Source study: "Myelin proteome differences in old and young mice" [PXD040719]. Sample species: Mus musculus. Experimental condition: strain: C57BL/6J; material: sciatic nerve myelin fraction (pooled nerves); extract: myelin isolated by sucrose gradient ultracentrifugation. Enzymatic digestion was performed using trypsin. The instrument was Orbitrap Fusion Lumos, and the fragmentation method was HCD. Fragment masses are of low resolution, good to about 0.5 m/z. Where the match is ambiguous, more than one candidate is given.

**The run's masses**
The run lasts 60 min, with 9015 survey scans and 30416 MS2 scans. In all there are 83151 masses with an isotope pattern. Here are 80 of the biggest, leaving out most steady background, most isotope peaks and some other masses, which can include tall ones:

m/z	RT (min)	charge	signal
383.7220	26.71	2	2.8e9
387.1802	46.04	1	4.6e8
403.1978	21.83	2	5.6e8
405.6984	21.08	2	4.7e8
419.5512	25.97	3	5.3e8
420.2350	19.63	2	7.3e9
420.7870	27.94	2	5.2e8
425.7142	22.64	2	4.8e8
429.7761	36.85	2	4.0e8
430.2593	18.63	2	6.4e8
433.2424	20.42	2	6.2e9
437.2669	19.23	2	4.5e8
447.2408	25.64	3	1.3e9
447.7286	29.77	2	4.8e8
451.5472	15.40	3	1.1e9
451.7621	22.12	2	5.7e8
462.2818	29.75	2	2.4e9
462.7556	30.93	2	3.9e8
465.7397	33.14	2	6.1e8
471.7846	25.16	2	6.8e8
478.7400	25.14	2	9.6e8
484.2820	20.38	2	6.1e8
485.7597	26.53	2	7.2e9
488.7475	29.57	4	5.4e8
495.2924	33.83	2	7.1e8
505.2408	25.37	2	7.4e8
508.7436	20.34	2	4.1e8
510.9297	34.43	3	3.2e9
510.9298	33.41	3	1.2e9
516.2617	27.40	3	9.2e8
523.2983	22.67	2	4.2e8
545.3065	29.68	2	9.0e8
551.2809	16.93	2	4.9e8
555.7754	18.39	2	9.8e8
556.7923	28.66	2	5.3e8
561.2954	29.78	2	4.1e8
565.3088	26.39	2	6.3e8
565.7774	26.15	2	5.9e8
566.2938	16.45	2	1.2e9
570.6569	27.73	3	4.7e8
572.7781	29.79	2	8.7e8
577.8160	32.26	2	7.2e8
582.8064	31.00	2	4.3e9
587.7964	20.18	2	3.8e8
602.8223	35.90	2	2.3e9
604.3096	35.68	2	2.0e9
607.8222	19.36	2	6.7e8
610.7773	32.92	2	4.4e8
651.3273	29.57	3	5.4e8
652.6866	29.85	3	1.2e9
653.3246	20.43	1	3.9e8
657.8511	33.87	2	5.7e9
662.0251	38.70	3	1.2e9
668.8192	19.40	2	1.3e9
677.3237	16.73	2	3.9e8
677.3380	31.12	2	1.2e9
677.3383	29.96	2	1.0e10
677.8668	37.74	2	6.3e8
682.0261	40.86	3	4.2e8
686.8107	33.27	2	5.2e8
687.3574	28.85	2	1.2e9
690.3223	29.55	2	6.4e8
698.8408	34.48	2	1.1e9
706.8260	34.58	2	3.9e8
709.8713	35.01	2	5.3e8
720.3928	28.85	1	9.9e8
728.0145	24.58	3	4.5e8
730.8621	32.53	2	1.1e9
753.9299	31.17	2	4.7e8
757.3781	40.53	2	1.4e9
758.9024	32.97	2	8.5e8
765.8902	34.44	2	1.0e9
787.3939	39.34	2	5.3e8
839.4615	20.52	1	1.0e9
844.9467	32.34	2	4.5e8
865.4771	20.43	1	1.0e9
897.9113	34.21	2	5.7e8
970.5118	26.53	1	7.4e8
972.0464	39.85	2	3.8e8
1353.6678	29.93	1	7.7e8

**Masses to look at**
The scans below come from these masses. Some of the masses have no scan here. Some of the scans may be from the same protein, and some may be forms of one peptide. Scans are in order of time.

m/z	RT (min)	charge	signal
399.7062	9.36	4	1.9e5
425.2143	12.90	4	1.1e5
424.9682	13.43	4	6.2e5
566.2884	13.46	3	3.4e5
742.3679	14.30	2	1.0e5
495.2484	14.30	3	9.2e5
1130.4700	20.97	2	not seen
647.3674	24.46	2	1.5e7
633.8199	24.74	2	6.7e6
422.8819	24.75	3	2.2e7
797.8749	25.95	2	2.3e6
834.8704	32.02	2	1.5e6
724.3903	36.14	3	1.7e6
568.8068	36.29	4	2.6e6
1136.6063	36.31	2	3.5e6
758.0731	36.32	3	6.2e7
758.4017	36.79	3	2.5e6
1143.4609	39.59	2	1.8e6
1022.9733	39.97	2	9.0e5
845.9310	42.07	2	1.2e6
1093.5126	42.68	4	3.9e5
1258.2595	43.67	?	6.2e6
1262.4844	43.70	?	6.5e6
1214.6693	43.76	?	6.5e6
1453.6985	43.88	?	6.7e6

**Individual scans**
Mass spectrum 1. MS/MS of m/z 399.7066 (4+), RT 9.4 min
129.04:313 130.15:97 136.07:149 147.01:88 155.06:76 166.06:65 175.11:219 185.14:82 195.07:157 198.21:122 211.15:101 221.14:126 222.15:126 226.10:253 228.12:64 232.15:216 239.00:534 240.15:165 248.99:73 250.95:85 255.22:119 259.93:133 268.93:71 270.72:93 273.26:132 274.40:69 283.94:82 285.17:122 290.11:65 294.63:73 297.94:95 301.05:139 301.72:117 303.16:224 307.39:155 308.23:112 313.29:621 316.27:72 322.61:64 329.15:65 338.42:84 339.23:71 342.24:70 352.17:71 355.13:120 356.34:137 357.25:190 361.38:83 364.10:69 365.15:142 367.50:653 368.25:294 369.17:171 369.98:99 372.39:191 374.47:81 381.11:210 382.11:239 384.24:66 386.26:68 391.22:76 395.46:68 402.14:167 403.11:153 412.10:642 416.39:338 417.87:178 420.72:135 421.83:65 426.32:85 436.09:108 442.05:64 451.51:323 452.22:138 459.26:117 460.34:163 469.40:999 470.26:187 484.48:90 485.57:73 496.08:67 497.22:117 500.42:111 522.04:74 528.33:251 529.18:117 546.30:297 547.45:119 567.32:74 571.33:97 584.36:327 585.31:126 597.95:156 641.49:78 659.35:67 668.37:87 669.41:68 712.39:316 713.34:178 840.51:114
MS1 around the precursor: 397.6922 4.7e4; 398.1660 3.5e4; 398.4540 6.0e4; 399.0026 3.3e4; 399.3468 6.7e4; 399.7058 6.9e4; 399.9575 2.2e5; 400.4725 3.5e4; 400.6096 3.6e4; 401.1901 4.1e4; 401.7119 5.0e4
What it could be:
* THYGSLPQKSQHGR [0.99]
Source protein: Isoform 4 of Myelin basic protein (Mbp, P04370-4) (or a close relative)
Ions assigned: y8++ 469.40, b10+++ 367.50, y8+++ 313.29, b2 239.00, y5 584.36, y6 712.39, b5 546.30, y1 175.11, y2 232.15, y6 iso1 713.34, y3 369.17, b3 402.14, y11++ 597.95, immonium Y 136.07, y7++ 420.72, b2-H2O 221.14, y5 iso1 585.31, b5 iso1 547.45, b4 459.26, y4 497.22, y7 840.51, a2 211.15, y5-NH3 567.32, y3-NH3 352.17, b6 659.35, b3-H2O 384.24

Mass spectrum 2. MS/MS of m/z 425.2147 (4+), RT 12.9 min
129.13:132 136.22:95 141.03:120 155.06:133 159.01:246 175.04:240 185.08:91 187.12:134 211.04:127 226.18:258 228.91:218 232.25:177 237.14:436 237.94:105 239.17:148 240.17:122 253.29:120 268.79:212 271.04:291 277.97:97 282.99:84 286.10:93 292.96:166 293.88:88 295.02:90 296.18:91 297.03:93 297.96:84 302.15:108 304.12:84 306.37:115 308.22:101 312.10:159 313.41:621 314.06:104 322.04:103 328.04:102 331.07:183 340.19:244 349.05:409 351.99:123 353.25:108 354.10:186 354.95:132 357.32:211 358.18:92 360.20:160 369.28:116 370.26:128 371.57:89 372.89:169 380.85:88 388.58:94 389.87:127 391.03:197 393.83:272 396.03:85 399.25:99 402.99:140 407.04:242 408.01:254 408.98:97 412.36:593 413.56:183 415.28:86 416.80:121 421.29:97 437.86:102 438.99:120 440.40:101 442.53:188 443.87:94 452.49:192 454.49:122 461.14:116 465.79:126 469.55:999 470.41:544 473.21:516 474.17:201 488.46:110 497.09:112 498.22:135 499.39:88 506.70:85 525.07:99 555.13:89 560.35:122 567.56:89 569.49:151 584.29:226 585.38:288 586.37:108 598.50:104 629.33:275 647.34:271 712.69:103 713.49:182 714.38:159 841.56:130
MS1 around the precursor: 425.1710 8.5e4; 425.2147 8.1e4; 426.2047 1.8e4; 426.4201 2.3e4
Compared with scan 1, this peptide measures about 102.03 Da heavier. Recurring here: that scan's y2, y3 and y8++.
What it could be:
* TTHYGSLPQKSQ(deam)HGR [0.90]
* TTHYGSLPQ(deam)KSQHGR [0.05]
The site of the modification is ambiguous.
Source protein: Isoform 4 of Myelin basic protein (Mbp, P04370-4) (or a close relative)
Ions assigned (best match): y8++ 469.55, y7-H2O++ 412.36, y5 585.38, b6 647.34, b3 340.19, y1 or a2 175.04, y6 713.49, y2 232.25, y4 498.22, y7 841.56, b5 560.35, y3 369.28, y5 iso1 586.37, y11++ 598.50, immonium Y 136.22, b7++ 380.85

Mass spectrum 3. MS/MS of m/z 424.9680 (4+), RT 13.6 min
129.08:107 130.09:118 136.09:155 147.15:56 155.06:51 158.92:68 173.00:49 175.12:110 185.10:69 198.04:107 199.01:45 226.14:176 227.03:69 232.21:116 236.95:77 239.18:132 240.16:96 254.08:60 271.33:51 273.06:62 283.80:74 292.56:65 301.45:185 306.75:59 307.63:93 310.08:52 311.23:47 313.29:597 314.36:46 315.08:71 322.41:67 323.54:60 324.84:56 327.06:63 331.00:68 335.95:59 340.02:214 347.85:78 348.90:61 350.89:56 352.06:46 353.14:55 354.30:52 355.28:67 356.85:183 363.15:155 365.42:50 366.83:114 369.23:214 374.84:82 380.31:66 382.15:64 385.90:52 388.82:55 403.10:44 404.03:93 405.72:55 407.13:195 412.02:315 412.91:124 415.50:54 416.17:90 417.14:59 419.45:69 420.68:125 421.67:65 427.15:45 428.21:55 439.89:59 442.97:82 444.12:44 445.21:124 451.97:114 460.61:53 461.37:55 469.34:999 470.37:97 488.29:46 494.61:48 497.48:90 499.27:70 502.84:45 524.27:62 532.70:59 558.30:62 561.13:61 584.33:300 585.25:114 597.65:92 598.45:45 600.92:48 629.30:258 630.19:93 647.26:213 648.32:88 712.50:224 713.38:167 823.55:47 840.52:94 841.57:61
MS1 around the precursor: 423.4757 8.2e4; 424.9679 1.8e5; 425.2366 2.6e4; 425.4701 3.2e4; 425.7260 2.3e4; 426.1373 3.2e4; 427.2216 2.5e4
Against scan 2, this peptide measures about 0.99 Da lighter. Shared peaks include that scan's b6, y2, y3 and y8++.
What it could be:
* TTHYGSLPQKSQHGR [0.99]
Source protein: Isoform 4 of Myelin basic protein (Mbp, P04370-4) (or a close relative)
Ions assigned: y8++ 469.34, y8+++ 313.29, y7-H2O++ 412.02, y5 584.33, b6-H2O 629.30, y6 712.50, y3 369.23, b6 647.26, y6++ 356.85, immonium Y 136.09, y2 232.21, y5 iso1 585.25, y1 175.12, y7 840.52, b6-H2O iso1 630.19, b6 iso1 648.32, y7 iso1 841.57

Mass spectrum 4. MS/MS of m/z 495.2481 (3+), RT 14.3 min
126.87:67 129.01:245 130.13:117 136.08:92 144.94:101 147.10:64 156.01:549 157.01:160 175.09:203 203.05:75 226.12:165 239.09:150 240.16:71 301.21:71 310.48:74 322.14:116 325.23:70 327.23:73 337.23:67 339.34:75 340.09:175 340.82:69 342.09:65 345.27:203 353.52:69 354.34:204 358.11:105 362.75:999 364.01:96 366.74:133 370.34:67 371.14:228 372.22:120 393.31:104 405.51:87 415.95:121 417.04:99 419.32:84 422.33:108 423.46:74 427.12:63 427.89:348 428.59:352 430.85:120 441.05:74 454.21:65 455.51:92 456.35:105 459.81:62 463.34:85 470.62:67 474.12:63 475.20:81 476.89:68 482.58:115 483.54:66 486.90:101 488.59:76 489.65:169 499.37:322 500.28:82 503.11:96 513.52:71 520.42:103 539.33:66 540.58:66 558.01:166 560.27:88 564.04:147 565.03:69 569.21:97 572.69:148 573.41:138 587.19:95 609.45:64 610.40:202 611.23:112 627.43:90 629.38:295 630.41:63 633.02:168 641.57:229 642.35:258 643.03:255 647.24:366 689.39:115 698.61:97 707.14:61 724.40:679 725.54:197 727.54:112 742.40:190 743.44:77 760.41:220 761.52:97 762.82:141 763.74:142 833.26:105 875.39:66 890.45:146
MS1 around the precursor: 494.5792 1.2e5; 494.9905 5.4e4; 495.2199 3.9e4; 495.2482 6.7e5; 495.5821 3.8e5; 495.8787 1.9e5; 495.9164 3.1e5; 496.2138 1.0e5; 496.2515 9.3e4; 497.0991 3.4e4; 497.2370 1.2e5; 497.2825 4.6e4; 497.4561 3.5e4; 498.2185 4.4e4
Against scan 3, the neutral mass is about 213.12 Da lighter. Shared peaks include that scan's b6. Shifted by that mass, divided by the ion's charge: that scan's y3 to 156.01 (y1 here), y5 to 371.14 (y3 here), y6 to 499.37 (y4 here), y7 to 627.43 (y5 here), y8++ to 362.75 (y6++ here).
What it could be:
* TTHYGSLPQKSQH [0.99]
Source protein: Isoform 4 of Myelin basic protein (Mbp, P04370-4) (or a close relative)
Ions assigned: y6++ 362.75, y6 724.40, y1 156.01, b6 647.24, y11+++ 427.89, y4 499.37, y11++ 641.57, y3 371.14, b7 760.41, a2 175.09, y6 iso1 725.54, b3 340.09, y10++ 572.69, b7 iso1 761.52, b4 503.11, immonium Y 136.08, y5 627.43, b5 560.27, y7++ 419.32, y4 iso1 500.28, a4 475.20, b2 203.05

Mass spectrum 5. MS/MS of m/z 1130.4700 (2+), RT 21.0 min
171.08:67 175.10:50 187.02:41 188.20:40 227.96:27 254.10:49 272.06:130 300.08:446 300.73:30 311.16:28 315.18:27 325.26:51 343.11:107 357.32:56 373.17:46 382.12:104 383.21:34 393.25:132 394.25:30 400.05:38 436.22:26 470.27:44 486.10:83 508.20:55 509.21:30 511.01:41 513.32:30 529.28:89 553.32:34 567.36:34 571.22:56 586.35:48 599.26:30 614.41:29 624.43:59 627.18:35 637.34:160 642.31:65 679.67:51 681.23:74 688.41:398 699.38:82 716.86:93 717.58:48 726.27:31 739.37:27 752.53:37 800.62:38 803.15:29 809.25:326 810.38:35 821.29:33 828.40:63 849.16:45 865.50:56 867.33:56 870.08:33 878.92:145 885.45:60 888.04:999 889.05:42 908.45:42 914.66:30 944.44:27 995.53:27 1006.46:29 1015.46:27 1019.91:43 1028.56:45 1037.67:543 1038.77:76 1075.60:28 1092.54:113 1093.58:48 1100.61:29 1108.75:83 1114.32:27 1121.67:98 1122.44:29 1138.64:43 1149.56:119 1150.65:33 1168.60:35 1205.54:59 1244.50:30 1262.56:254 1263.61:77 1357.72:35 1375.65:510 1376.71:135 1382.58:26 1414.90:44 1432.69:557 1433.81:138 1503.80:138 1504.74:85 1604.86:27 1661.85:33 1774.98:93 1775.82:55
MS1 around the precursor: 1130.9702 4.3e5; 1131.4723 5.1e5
What it could be:
* GEP(ox)GEP(ox)GTAGP(ox)P(ox)GPSVGDEDSMR [0.90]
Source protein: Collagen alpha-2(IV) chain (Col4a2, P08122)
Ions assigned: y18++ 888.04, y14 1432.69, y21++ 1037.67, y13 1375.65, b3 300.08, y13++ 688.41, y7 809.25, y12 1262.56, y5 637.34, y18-H2O++ 878.92, y15 1503.80, y14 iso1 1433.81, y13 iso1 1376.71, y3 393.25, a3 272.06, y11 1149.56, y10 1092.54, precursor-H2O++ 1121.67, y14++ 716.86, y18 1774.98, y15 iso1 1504.74, b5 486.10, y12 iso1 1263.61, b9 828.40, b10 885.45, a6 571.22, b10-H2O 867.33, b4 357.32, y4 508.20, y18 iso1 1775.82, y1 175.10, y8 908.45, b2 187.02, y13-H2O 1357.72, b13 1168.60, y17 1661.85, y12-H2O 1244.50, y3 iso1 394.25, b6 599.26, y10-NH3 1075.60, b8-H2O 739.37, y9 995.53, y16 1604.86

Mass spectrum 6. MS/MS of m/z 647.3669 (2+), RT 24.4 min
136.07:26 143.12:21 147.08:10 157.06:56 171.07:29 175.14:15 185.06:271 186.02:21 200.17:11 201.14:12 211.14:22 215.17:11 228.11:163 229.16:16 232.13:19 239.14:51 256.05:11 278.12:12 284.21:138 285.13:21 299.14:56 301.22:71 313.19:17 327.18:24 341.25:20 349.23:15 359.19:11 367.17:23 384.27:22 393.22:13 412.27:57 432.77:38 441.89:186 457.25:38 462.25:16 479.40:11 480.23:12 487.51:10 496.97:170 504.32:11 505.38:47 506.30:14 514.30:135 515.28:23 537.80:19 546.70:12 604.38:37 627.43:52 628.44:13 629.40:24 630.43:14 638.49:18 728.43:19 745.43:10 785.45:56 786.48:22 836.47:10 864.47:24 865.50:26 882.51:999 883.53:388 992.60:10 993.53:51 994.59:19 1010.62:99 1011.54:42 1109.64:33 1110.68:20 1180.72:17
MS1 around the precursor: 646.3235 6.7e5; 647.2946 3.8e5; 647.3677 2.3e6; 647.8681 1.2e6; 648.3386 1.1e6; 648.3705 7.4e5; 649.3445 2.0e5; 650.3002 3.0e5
What it could be:
* IAVQPGTLGPQGR [0.99]
Source protein: Collagen alpha-2(IV) chain (Col4a2, P08122)
Ions assigned: y9 882.51, y9 iso1 883.53, b2 185.06, y9++ 441.89, y10-H2O++ 496.97, b3 284.21, y5 514.30, y10 1010.62, b4 412.27, y8 785.45, y6 627.43, y10-NH3 993.53, y10 iso1 1011.54, y9-H2O++ 432.77, y4 457.25, y11 1109.64, y9-NH3 865.50, y9-H2O 864.47, y5 iso1 515.28, a4 384.27, y8 iso1 786.48, y11 iso1 1110.68, y2 232.13, y10-NH3 iso1 994.59, y1 175.14, y6 iso1 628.44

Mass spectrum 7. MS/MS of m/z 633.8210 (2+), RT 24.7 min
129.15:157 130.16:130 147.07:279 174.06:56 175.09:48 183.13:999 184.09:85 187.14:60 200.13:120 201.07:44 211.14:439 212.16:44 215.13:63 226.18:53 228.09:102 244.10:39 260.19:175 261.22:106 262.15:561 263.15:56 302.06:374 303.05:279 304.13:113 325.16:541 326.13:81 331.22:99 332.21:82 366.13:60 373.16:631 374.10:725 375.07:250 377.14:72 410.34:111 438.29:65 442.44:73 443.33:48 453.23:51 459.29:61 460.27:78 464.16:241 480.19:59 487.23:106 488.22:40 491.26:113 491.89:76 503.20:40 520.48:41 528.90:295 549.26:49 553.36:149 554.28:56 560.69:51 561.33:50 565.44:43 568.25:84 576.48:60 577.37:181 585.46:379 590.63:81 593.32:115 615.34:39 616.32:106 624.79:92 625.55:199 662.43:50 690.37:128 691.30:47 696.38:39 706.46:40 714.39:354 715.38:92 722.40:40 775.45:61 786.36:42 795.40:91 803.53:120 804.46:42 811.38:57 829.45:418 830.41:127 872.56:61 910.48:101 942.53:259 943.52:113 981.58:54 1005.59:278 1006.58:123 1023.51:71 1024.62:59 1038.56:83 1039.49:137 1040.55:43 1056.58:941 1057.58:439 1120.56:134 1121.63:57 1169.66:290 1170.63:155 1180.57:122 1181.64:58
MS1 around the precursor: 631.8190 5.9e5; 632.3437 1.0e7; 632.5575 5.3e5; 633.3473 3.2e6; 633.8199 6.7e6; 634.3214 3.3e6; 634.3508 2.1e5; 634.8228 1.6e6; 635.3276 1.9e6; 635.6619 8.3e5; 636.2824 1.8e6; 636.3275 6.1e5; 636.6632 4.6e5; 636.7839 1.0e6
What it could be:
* PLNIDHLSDDK [0.99]
Source protein: Troponin T, fast skeletal muscle (Tnnt3, Q9QZ47)
Ions assigned: a2 183.13, y9 1056.58, y2 262.15, b3 325.16, y9 iso1 1057.58, b2 211.14, y7 829.45, y10++ 585.46, y6 714.39, y9++ 528.90, y10 1169.66, y1 147.07, b9 1005.59, y8 942.53, y4 464.16, y5 577.37, y1-H2O 129.15, y10 iso1 1170.63, b5 553.36, y9-NH3 1039.49, b10 1120.56, b6 690.37, y7 iso1 830.41, b9 iso1 1006.58, b7 803.53, y8 iso1 943.52, a4 410.34, precursor-H2O++ 624.79, y6 iso1 715.38, y9-H2O 1038.56, y3 377.14, b4 438.29, b8-H2O 872.56, y7-H2O 811.38, b10 iso1 1121.63, b5 iso1 554.28, a6 662.43, b6 iso1 691.30, y9-NH3 iso1 1040.55, b7 iso1 804.46, y2-H2O 244.10, y6-H2O 696.38

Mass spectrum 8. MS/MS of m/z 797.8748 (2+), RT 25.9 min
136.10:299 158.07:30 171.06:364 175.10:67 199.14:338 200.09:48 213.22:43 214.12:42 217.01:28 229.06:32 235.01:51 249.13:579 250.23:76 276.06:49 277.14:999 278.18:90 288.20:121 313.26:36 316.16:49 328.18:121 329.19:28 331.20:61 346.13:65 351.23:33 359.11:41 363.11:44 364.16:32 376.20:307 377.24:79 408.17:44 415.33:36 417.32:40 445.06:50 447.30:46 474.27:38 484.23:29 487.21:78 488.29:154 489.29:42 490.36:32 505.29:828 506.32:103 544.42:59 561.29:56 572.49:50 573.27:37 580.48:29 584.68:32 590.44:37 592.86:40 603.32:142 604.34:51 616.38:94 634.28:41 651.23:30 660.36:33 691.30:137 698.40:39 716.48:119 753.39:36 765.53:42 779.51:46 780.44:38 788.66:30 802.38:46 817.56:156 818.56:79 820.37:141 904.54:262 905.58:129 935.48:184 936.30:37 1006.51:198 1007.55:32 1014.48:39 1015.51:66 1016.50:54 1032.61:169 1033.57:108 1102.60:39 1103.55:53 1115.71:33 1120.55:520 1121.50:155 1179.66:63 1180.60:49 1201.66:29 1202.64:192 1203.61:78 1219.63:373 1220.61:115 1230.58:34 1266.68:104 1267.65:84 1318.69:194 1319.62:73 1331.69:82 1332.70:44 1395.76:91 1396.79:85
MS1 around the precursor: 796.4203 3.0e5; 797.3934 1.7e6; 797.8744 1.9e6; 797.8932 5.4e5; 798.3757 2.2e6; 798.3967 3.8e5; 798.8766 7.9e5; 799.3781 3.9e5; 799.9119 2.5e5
What it could be:
* YLVVNADEGEPGTCK [0.99]
Source protein: NADH dehydrogenase [ubiquinone] flavoprotein 1, mitochondrial (Ndufv1, Q91YT0)
Ions assigned: b2 277.14, y5 505.29, a2 249.13, y11 1120.55, y12 1219.63, b3 376.20, b8 904.54, y10 1006.51, y13 1318.69, y12-NH3 1202.64, y9 935.48, y11 iso1 1121.50, y5-NH3 488.29, y8 820.37, y7 691.30, b8 iso1 905.58, y14++ 716.48, y12 iso1 1220.61, y5 iso1 506.32, y6-H2O 616.38, b3 iso1 377.24, y12-NH3 iso1 1203.61, y2 250.23, y13 iso1 1319.62, y11-NH3 1103.55, b5-NH3 572.49, y8-H2O 802.38, a4 447.30, y4 408.17, y5-NH3 iso1 489.29, y6 634.28, y11-H2O 1102.60, y9 iso1 936.30, b6 660.36, y3 351.23, y10 iso1 1007.55, y12-H2O 1201.66

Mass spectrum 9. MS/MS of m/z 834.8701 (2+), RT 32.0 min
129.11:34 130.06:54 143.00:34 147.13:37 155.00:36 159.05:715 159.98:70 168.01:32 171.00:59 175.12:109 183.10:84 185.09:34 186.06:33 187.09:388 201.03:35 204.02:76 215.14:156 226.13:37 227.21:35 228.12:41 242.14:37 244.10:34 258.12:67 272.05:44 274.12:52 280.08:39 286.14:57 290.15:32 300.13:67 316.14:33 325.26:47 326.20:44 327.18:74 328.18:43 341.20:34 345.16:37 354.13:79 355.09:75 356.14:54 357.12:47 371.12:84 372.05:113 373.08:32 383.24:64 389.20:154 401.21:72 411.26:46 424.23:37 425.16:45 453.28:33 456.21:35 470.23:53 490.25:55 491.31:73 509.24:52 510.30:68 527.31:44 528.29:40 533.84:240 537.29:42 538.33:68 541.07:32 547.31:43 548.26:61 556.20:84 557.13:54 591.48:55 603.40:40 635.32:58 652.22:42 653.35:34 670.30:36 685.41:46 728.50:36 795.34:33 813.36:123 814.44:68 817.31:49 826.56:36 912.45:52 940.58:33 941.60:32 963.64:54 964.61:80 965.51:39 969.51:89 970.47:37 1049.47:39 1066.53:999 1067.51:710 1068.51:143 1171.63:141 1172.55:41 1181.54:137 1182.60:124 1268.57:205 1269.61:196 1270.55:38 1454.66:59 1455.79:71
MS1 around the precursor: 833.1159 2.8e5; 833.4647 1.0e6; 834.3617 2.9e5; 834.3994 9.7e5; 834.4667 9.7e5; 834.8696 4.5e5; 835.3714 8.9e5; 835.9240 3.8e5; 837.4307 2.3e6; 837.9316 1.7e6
What it could be:
* TLWSDPGVQECYDR [0.99]
Source protein: Guanine nucleotide-binding protein subunit alpha-11 (Gna11, P21278)
Ions assigned: y9 1066.53, immonium W 159.05, y9 iso1 1067.51, a2 187.09, y9++ 533.84, y11 1268.57, y11 iso1 1269.61, b2 215.14, y10 1181.54, y10 iso1 1182.60, y6 813.36, y1 175.12, y8 969.51, y4 556.20, b3 401.21, y4-H2O 538.33, y6 iso1 814.44, b3-H2O 383.24, y12 1454.66, b4-H2O 470.23, y7 912.45, y5 685.41, b5 603.40, y9-NH3 1049.47, y8 iso1 970.47, y6-H2O 795.34, y3 453.28, y2 290.15

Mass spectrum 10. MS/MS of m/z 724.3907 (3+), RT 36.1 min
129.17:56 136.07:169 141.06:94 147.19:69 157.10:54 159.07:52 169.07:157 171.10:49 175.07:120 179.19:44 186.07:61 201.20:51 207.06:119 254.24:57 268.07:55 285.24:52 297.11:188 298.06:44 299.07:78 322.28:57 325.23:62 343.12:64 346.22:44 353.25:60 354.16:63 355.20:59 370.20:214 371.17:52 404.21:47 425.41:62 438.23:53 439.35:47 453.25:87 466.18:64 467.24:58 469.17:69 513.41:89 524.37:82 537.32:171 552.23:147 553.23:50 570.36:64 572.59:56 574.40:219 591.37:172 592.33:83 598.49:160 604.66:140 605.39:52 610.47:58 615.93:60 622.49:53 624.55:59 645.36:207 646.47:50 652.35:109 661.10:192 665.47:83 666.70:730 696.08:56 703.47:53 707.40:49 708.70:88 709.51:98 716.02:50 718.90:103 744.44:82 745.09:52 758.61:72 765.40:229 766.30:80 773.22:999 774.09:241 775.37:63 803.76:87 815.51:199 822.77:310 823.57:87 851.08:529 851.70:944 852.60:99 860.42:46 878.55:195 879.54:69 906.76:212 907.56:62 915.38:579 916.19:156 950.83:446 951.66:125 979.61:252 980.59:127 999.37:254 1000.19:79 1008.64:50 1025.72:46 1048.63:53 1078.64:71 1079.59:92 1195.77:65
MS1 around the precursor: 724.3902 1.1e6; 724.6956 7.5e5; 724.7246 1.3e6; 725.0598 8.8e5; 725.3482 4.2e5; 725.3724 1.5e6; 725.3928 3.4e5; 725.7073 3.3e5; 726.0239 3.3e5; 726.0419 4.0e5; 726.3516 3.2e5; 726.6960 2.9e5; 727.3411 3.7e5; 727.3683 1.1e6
What it could be:
* SSPAQGVGASVSALRPDLGFVR [0.99]
Source protein: Plasmolipin (Pllp, Q9DCU2)
Ions assigned: y15++ 773.22, y20+++ 666.70, y18++ 915.38, y17++ 851.08, y19++ 950.83, y16++ 822.77, y20++ or b21++ 999.37, y5-NH3 574.40, y5 591.37, y1 or b2 175.07, y13++ 708.70, b5-H2O 453.25, y12++ 665.47, y5 iso1 592.33, y14++ 744.44, b4 343.12, b4-H2O 325.23, y11++ 615.93, y3-NH3 404.21

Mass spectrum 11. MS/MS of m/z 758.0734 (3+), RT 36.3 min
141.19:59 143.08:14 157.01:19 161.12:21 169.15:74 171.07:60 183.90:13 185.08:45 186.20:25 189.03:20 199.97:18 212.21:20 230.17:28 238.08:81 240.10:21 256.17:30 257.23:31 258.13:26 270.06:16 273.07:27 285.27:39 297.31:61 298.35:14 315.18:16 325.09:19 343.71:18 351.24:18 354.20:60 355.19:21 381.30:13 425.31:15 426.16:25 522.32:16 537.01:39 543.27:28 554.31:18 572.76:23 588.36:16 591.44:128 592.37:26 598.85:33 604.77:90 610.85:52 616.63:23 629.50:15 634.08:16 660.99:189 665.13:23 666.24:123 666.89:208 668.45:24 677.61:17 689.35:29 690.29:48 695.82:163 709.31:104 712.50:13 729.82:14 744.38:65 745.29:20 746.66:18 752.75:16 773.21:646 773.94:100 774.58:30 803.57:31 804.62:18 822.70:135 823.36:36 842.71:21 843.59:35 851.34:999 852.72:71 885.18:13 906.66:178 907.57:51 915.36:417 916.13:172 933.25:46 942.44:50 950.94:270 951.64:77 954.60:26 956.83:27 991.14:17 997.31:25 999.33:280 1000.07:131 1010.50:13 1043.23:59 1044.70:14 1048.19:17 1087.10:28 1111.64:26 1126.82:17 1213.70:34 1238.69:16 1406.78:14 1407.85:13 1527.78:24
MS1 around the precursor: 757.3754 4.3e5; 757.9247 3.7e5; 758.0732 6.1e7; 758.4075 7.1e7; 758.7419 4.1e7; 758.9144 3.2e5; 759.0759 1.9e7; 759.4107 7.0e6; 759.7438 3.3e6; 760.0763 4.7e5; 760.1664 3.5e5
Compared with scan 10, the neutral mass is about 101.05 Da heavier. Recurring here: scan 10's y5, y14++, y15++, y16++, y17++, y18++ and y19++.
What it could be:
* TSSPAQGVGASVSALRPDLGFVR [0.99]
Source protein: Plasmolipin (Pllp, Q9DCU2)
Ions assigned: y17++ 851.34, y15++ 773.21, y18++ 915.36, y20++ 999.33, y19++ 950.94, y21+++ 695.82, y16++ 822.70, b21++ 1000.07, y5 591.44, y13++ 709.31, y18-H2O+++ or y18-NH3+++ 604.77, y14++ 744.38, b2-H2O 171.07, y9++ 537.01, y11-NH3 1213.70, y2-NH3 257.23, y7 803.57, y2-H2O 256.17, y5 iso1 592.37, b5-H2O 426.16, a2 161.12, y7 iso1 804.62

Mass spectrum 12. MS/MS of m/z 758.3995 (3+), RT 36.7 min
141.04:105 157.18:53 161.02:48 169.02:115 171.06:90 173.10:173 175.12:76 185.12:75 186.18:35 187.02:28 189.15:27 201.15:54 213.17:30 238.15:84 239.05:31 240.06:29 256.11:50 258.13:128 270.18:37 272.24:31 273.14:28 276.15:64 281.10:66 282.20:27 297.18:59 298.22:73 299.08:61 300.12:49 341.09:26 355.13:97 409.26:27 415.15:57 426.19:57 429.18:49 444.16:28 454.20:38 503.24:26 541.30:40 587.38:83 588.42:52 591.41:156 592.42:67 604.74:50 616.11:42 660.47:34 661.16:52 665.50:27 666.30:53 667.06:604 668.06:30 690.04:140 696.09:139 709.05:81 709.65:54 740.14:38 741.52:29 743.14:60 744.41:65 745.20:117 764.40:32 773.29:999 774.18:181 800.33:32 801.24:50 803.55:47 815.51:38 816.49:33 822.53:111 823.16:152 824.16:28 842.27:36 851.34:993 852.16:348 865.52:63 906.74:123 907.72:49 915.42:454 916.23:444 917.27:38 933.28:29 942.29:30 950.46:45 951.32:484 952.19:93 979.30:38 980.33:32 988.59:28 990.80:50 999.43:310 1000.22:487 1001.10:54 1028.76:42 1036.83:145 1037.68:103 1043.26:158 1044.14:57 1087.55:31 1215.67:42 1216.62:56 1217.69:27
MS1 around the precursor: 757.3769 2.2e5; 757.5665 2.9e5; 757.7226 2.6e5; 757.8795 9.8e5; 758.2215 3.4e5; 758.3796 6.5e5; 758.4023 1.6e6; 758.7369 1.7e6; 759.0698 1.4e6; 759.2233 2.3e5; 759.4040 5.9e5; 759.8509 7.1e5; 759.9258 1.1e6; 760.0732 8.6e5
Against scan 11, the neutral mass is about 0.98 Da heavier. Shared peaks include that scan's y14++, y15++, y16++, y17++, y18++, y19++, y20++ and y21+++.
What it could be:
* TSSPAQ(deam)GVGASVSALRPDLGFVR [0.75]
Source protein: Plasmolipin (Pllp, Q9DCU2), if the peptide is right
Ions assigned: y15++ 773.29, y17++ 851.34, y20+++ 667.06, y19++ 951.32, y18++ 915.42, y20++ 999.43, y21++ 1043.26, y5 591.41, y21-H2O+++ or y21-NH3+++ 690.04, y21+++ 696.09, b3-H2O 258.13, y18-H2O++ 906.74, y16++ 822.53, b4-H2O 355.13, b2-H2O 171.06, y13++ 709.05, y1 175.12, y5 iso1 592.42, y14++ 744.41, b3 276.15, b5-H2O 426.19, y7 803.55, b5 444.16, y12++ 665.50, b2 189.15

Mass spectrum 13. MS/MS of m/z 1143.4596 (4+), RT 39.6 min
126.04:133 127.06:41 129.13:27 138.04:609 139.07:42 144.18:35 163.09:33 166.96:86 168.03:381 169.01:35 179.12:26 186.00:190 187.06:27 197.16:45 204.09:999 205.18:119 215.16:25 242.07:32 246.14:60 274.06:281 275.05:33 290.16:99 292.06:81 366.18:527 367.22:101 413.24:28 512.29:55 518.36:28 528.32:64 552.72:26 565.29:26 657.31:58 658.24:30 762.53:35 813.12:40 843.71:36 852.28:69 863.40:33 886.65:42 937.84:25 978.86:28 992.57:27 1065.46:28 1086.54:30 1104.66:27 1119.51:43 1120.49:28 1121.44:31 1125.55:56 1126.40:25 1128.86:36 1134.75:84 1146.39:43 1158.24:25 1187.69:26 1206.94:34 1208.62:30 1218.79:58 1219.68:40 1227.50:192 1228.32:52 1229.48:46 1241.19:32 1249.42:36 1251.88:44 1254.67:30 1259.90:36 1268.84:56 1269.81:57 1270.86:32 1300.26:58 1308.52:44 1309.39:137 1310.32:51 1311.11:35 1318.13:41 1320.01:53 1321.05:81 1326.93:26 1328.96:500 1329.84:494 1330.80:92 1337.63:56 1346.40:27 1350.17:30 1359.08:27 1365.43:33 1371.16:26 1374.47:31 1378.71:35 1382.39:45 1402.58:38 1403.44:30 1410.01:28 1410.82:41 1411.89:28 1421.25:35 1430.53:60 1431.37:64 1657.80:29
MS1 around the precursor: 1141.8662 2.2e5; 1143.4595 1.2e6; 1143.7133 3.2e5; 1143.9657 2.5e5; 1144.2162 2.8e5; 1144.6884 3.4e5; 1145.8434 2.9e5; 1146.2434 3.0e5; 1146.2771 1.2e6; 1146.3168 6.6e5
What it could be: no reliable match

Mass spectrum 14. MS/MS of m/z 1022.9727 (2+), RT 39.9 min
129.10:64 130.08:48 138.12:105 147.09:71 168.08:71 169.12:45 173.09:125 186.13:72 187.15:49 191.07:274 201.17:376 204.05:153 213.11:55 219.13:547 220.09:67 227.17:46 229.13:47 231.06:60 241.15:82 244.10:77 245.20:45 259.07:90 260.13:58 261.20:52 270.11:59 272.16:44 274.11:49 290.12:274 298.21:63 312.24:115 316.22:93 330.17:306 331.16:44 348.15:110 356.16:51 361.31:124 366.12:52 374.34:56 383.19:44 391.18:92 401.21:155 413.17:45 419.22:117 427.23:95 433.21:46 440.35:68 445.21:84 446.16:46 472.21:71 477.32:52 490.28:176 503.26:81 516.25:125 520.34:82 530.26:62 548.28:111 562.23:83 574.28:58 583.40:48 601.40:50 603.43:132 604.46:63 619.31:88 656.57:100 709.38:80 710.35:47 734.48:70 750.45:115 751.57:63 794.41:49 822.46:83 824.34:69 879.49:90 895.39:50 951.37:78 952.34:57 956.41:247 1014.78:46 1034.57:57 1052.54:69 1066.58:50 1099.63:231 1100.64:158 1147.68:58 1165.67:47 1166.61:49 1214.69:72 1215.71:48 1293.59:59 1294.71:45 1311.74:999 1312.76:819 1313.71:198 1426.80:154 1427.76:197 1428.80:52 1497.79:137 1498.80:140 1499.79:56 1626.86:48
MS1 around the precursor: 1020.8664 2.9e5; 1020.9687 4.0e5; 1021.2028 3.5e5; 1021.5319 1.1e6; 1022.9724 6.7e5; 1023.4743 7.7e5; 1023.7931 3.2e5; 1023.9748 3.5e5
What it could be:
* AFAEEADPDGYEFLETLK [0.99]
Source protein: Calsequestrin-1 (Casq1, O09165)
Ions assigned: y11 1311.74, y11 iso1 1312.76, b2 219.13, b2-H2O 201.17, a2 191.07, b3 290.12, y9 1099.63, y4 490.28, y9 iso1 1100.64, b4-H2O 401.21, y12 1426.80, y13 iso1 1498.80, y13 1497.79, y5 603.43, y3 361.31, b4 419.22, y6 750.45, b5 548.28, y11++ 656.57, a4 391.18, y7 879.49, b6 619.31, a5 520.34, y10 1214.69, y1 147.09, b7 734.48, y1-H2O 129.10, y6 iso1 751.57, y5 iso1 604.46, b5-H2O 530.26, y11-H2O 1293.59, b6-H2O 601.40, b11 1166.61, y14 1626.86, y10 iso1 1215.71, b3-H2O 272.16

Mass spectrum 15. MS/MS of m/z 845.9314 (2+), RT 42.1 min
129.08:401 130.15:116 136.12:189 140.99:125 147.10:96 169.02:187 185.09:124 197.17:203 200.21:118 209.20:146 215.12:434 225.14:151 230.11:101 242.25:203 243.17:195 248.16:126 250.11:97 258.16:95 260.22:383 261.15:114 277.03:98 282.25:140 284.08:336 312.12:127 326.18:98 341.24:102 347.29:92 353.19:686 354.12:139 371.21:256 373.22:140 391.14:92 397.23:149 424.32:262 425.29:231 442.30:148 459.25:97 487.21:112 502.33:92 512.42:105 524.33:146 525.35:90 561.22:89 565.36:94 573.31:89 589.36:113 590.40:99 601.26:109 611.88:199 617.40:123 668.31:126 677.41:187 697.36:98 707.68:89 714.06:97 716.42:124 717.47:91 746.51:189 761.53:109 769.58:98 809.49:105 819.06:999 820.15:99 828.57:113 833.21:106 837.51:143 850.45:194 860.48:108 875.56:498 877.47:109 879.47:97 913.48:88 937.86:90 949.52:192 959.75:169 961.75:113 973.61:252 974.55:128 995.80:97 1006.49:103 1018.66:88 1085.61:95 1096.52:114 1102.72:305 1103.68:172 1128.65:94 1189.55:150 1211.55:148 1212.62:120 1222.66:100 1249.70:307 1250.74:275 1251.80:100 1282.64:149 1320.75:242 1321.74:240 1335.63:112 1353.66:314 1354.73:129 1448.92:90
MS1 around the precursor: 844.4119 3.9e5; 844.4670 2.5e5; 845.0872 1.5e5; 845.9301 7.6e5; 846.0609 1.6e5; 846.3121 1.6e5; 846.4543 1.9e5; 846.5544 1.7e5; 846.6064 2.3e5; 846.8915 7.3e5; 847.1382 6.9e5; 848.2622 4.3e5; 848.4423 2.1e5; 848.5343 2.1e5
What it could be:
* ELQAFENIEDEIKL [0.99]
Source protein: Calsequestrin-1 (Casq1, O09165)
Ions assigned: b3-H2O 353.19, a2 215.12, y2 260.22, y10 1249.70, y9 1102.72, y10 iso1 1250.74, b4-H2O 424.32, b3 371.21, y8 973.61, y11 1320.75, y11 iso1 1321.74, y2-H2O 242.25, b2 243.17, y6 746.51, y9 iso1 1103.68, b2-H2O 225.14, b10 1189.55, b4 442.30, y3 373.22, b3-H2O iso1 354.12, y8 iso1 974.55, y5 617.40, b5 589.36, y9-NH3 1085.61, y4 502.33, y12 1448.92

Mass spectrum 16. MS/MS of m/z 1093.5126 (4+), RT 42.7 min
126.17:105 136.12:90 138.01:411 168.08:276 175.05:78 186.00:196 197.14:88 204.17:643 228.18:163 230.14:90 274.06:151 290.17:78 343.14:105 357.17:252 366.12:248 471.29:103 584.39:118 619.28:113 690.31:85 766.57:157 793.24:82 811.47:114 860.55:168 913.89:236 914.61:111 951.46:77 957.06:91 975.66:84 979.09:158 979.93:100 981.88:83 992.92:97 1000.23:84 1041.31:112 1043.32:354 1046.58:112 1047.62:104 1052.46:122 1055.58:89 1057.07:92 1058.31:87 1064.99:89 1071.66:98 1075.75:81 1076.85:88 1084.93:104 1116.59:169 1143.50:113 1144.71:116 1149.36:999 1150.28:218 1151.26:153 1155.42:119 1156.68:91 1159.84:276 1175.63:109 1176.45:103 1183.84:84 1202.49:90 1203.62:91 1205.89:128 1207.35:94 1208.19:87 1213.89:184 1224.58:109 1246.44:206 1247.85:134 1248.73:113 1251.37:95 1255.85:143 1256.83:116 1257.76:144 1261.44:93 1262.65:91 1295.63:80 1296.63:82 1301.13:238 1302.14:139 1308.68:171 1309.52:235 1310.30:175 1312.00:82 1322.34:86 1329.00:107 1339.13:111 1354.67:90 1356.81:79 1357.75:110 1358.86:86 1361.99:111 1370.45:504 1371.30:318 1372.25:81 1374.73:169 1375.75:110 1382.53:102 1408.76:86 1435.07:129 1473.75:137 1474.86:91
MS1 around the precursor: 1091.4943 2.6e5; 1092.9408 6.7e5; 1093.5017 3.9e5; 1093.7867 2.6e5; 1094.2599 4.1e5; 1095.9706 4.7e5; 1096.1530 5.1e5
What it could be:
* LNEIDFYEAFMEEPMTIPDKPNSEEEIVSFVEEHRR isolated at M+1 [0.85]
Source protein: Calsequestrin-1 (Casq1, O09165)
Ions assigned: y19++ 1149.36, y23++ 1370.45, y17++ 1043.32, b3 357.17, b2 228.18, y16++ 979.09, y24++ 1435.07, y20++ 1205.89, b19++ 1143.50, b10-H2O 1224.58, immonium Y 136.12, b23++ 1356.81, y4-H2O++ 290.17, y1 175.05

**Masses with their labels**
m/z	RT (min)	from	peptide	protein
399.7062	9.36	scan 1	THYGSLPQKSQHGR	Mbp (or a close relative)
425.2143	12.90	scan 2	TTHYGSLPQKSQ(deam)HGR (site uncertain)	Mbp (or a close relative)
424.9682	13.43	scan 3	TTHYGSLPQKSQHGR	Mbp (or a close relative)
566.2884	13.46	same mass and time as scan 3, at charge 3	TTHYGSLPQKSQHGR	Mbp (or a close relative)
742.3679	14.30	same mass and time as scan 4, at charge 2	TTHYGSLPQKSQH	Mbp (or a close relative)
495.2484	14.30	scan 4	TTHYGSLPQKSQH	Mbp (or a close relative)
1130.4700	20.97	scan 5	GEP(ox)GEP(ox)GTAGP(ox)P(ox)GPSVGDEDSMR	Col4a2
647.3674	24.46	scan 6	IAVQPGTLGPQGR	Col4a2
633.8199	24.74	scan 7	PLNIDHLSDDK	Tnnt3
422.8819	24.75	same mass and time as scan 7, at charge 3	PLNIDHLSDDK	Tnnt3
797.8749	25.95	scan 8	YLVVNADEGEPGTCK	Ndufv1
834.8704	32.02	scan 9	TLWSDPGVQECYDR	Gna11
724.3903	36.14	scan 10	SSPAQGVGASVSALRPDLGFVR	Pllp
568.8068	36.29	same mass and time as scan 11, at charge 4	TSSPAQGVGASVSALRPDLGFVR	Pllp
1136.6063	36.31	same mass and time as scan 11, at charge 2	TSSPAQGVGASVSALRPDLGFVR	Pllp
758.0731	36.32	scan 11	TSSPAQGVGASVSALRPDLGFVR	Pllp
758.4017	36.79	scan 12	TSSPAQ(deam)GVGASVSALRPDLGFVR (uncertain)	Pllp, if the peptide is right
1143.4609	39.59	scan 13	no label	-
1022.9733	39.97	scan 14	AFAEEADPDGYEFLETLK	Casq1
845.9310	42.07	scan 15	ELQAFENIEDEIKL	Casq1
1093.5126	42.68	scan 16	LNEIDFYEAFMEEPMTIPDKPNSEEEIVSFVEEHRR isolated at M+1	Casq1
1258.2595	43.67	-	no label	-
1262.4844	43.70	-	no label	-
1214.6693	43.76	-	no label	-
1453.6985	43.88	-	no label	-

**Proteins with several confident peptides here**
- Scans 1, 2, 3 and 4: 3 peptides of Isoform 4 of Myelin basic protein (Mbp, P04370-4). These scans cover residues 89-103 of its 195 residues. Each could also come from a close relative.
- Scans 5 and 6: 2 peptides of Collagen alpha-2(IV) chain (Col4a2, P08122). These scans cover residues 376-398 and 1392-1404 of its 1707 residues.
- Scans 10 and 11: 2 peptides of Plasmolipin (Pllp, Q9DCU2). These scans cover residues 12-34 of its 182 residues. Scan 12 may belong here too.
- Scans 14, 15 and 16: 3 peptides of Calsequestrin-1 (Casq1, O09165). These scans cover residues 169-182, 226-261 and 287-304 of its 405 residues.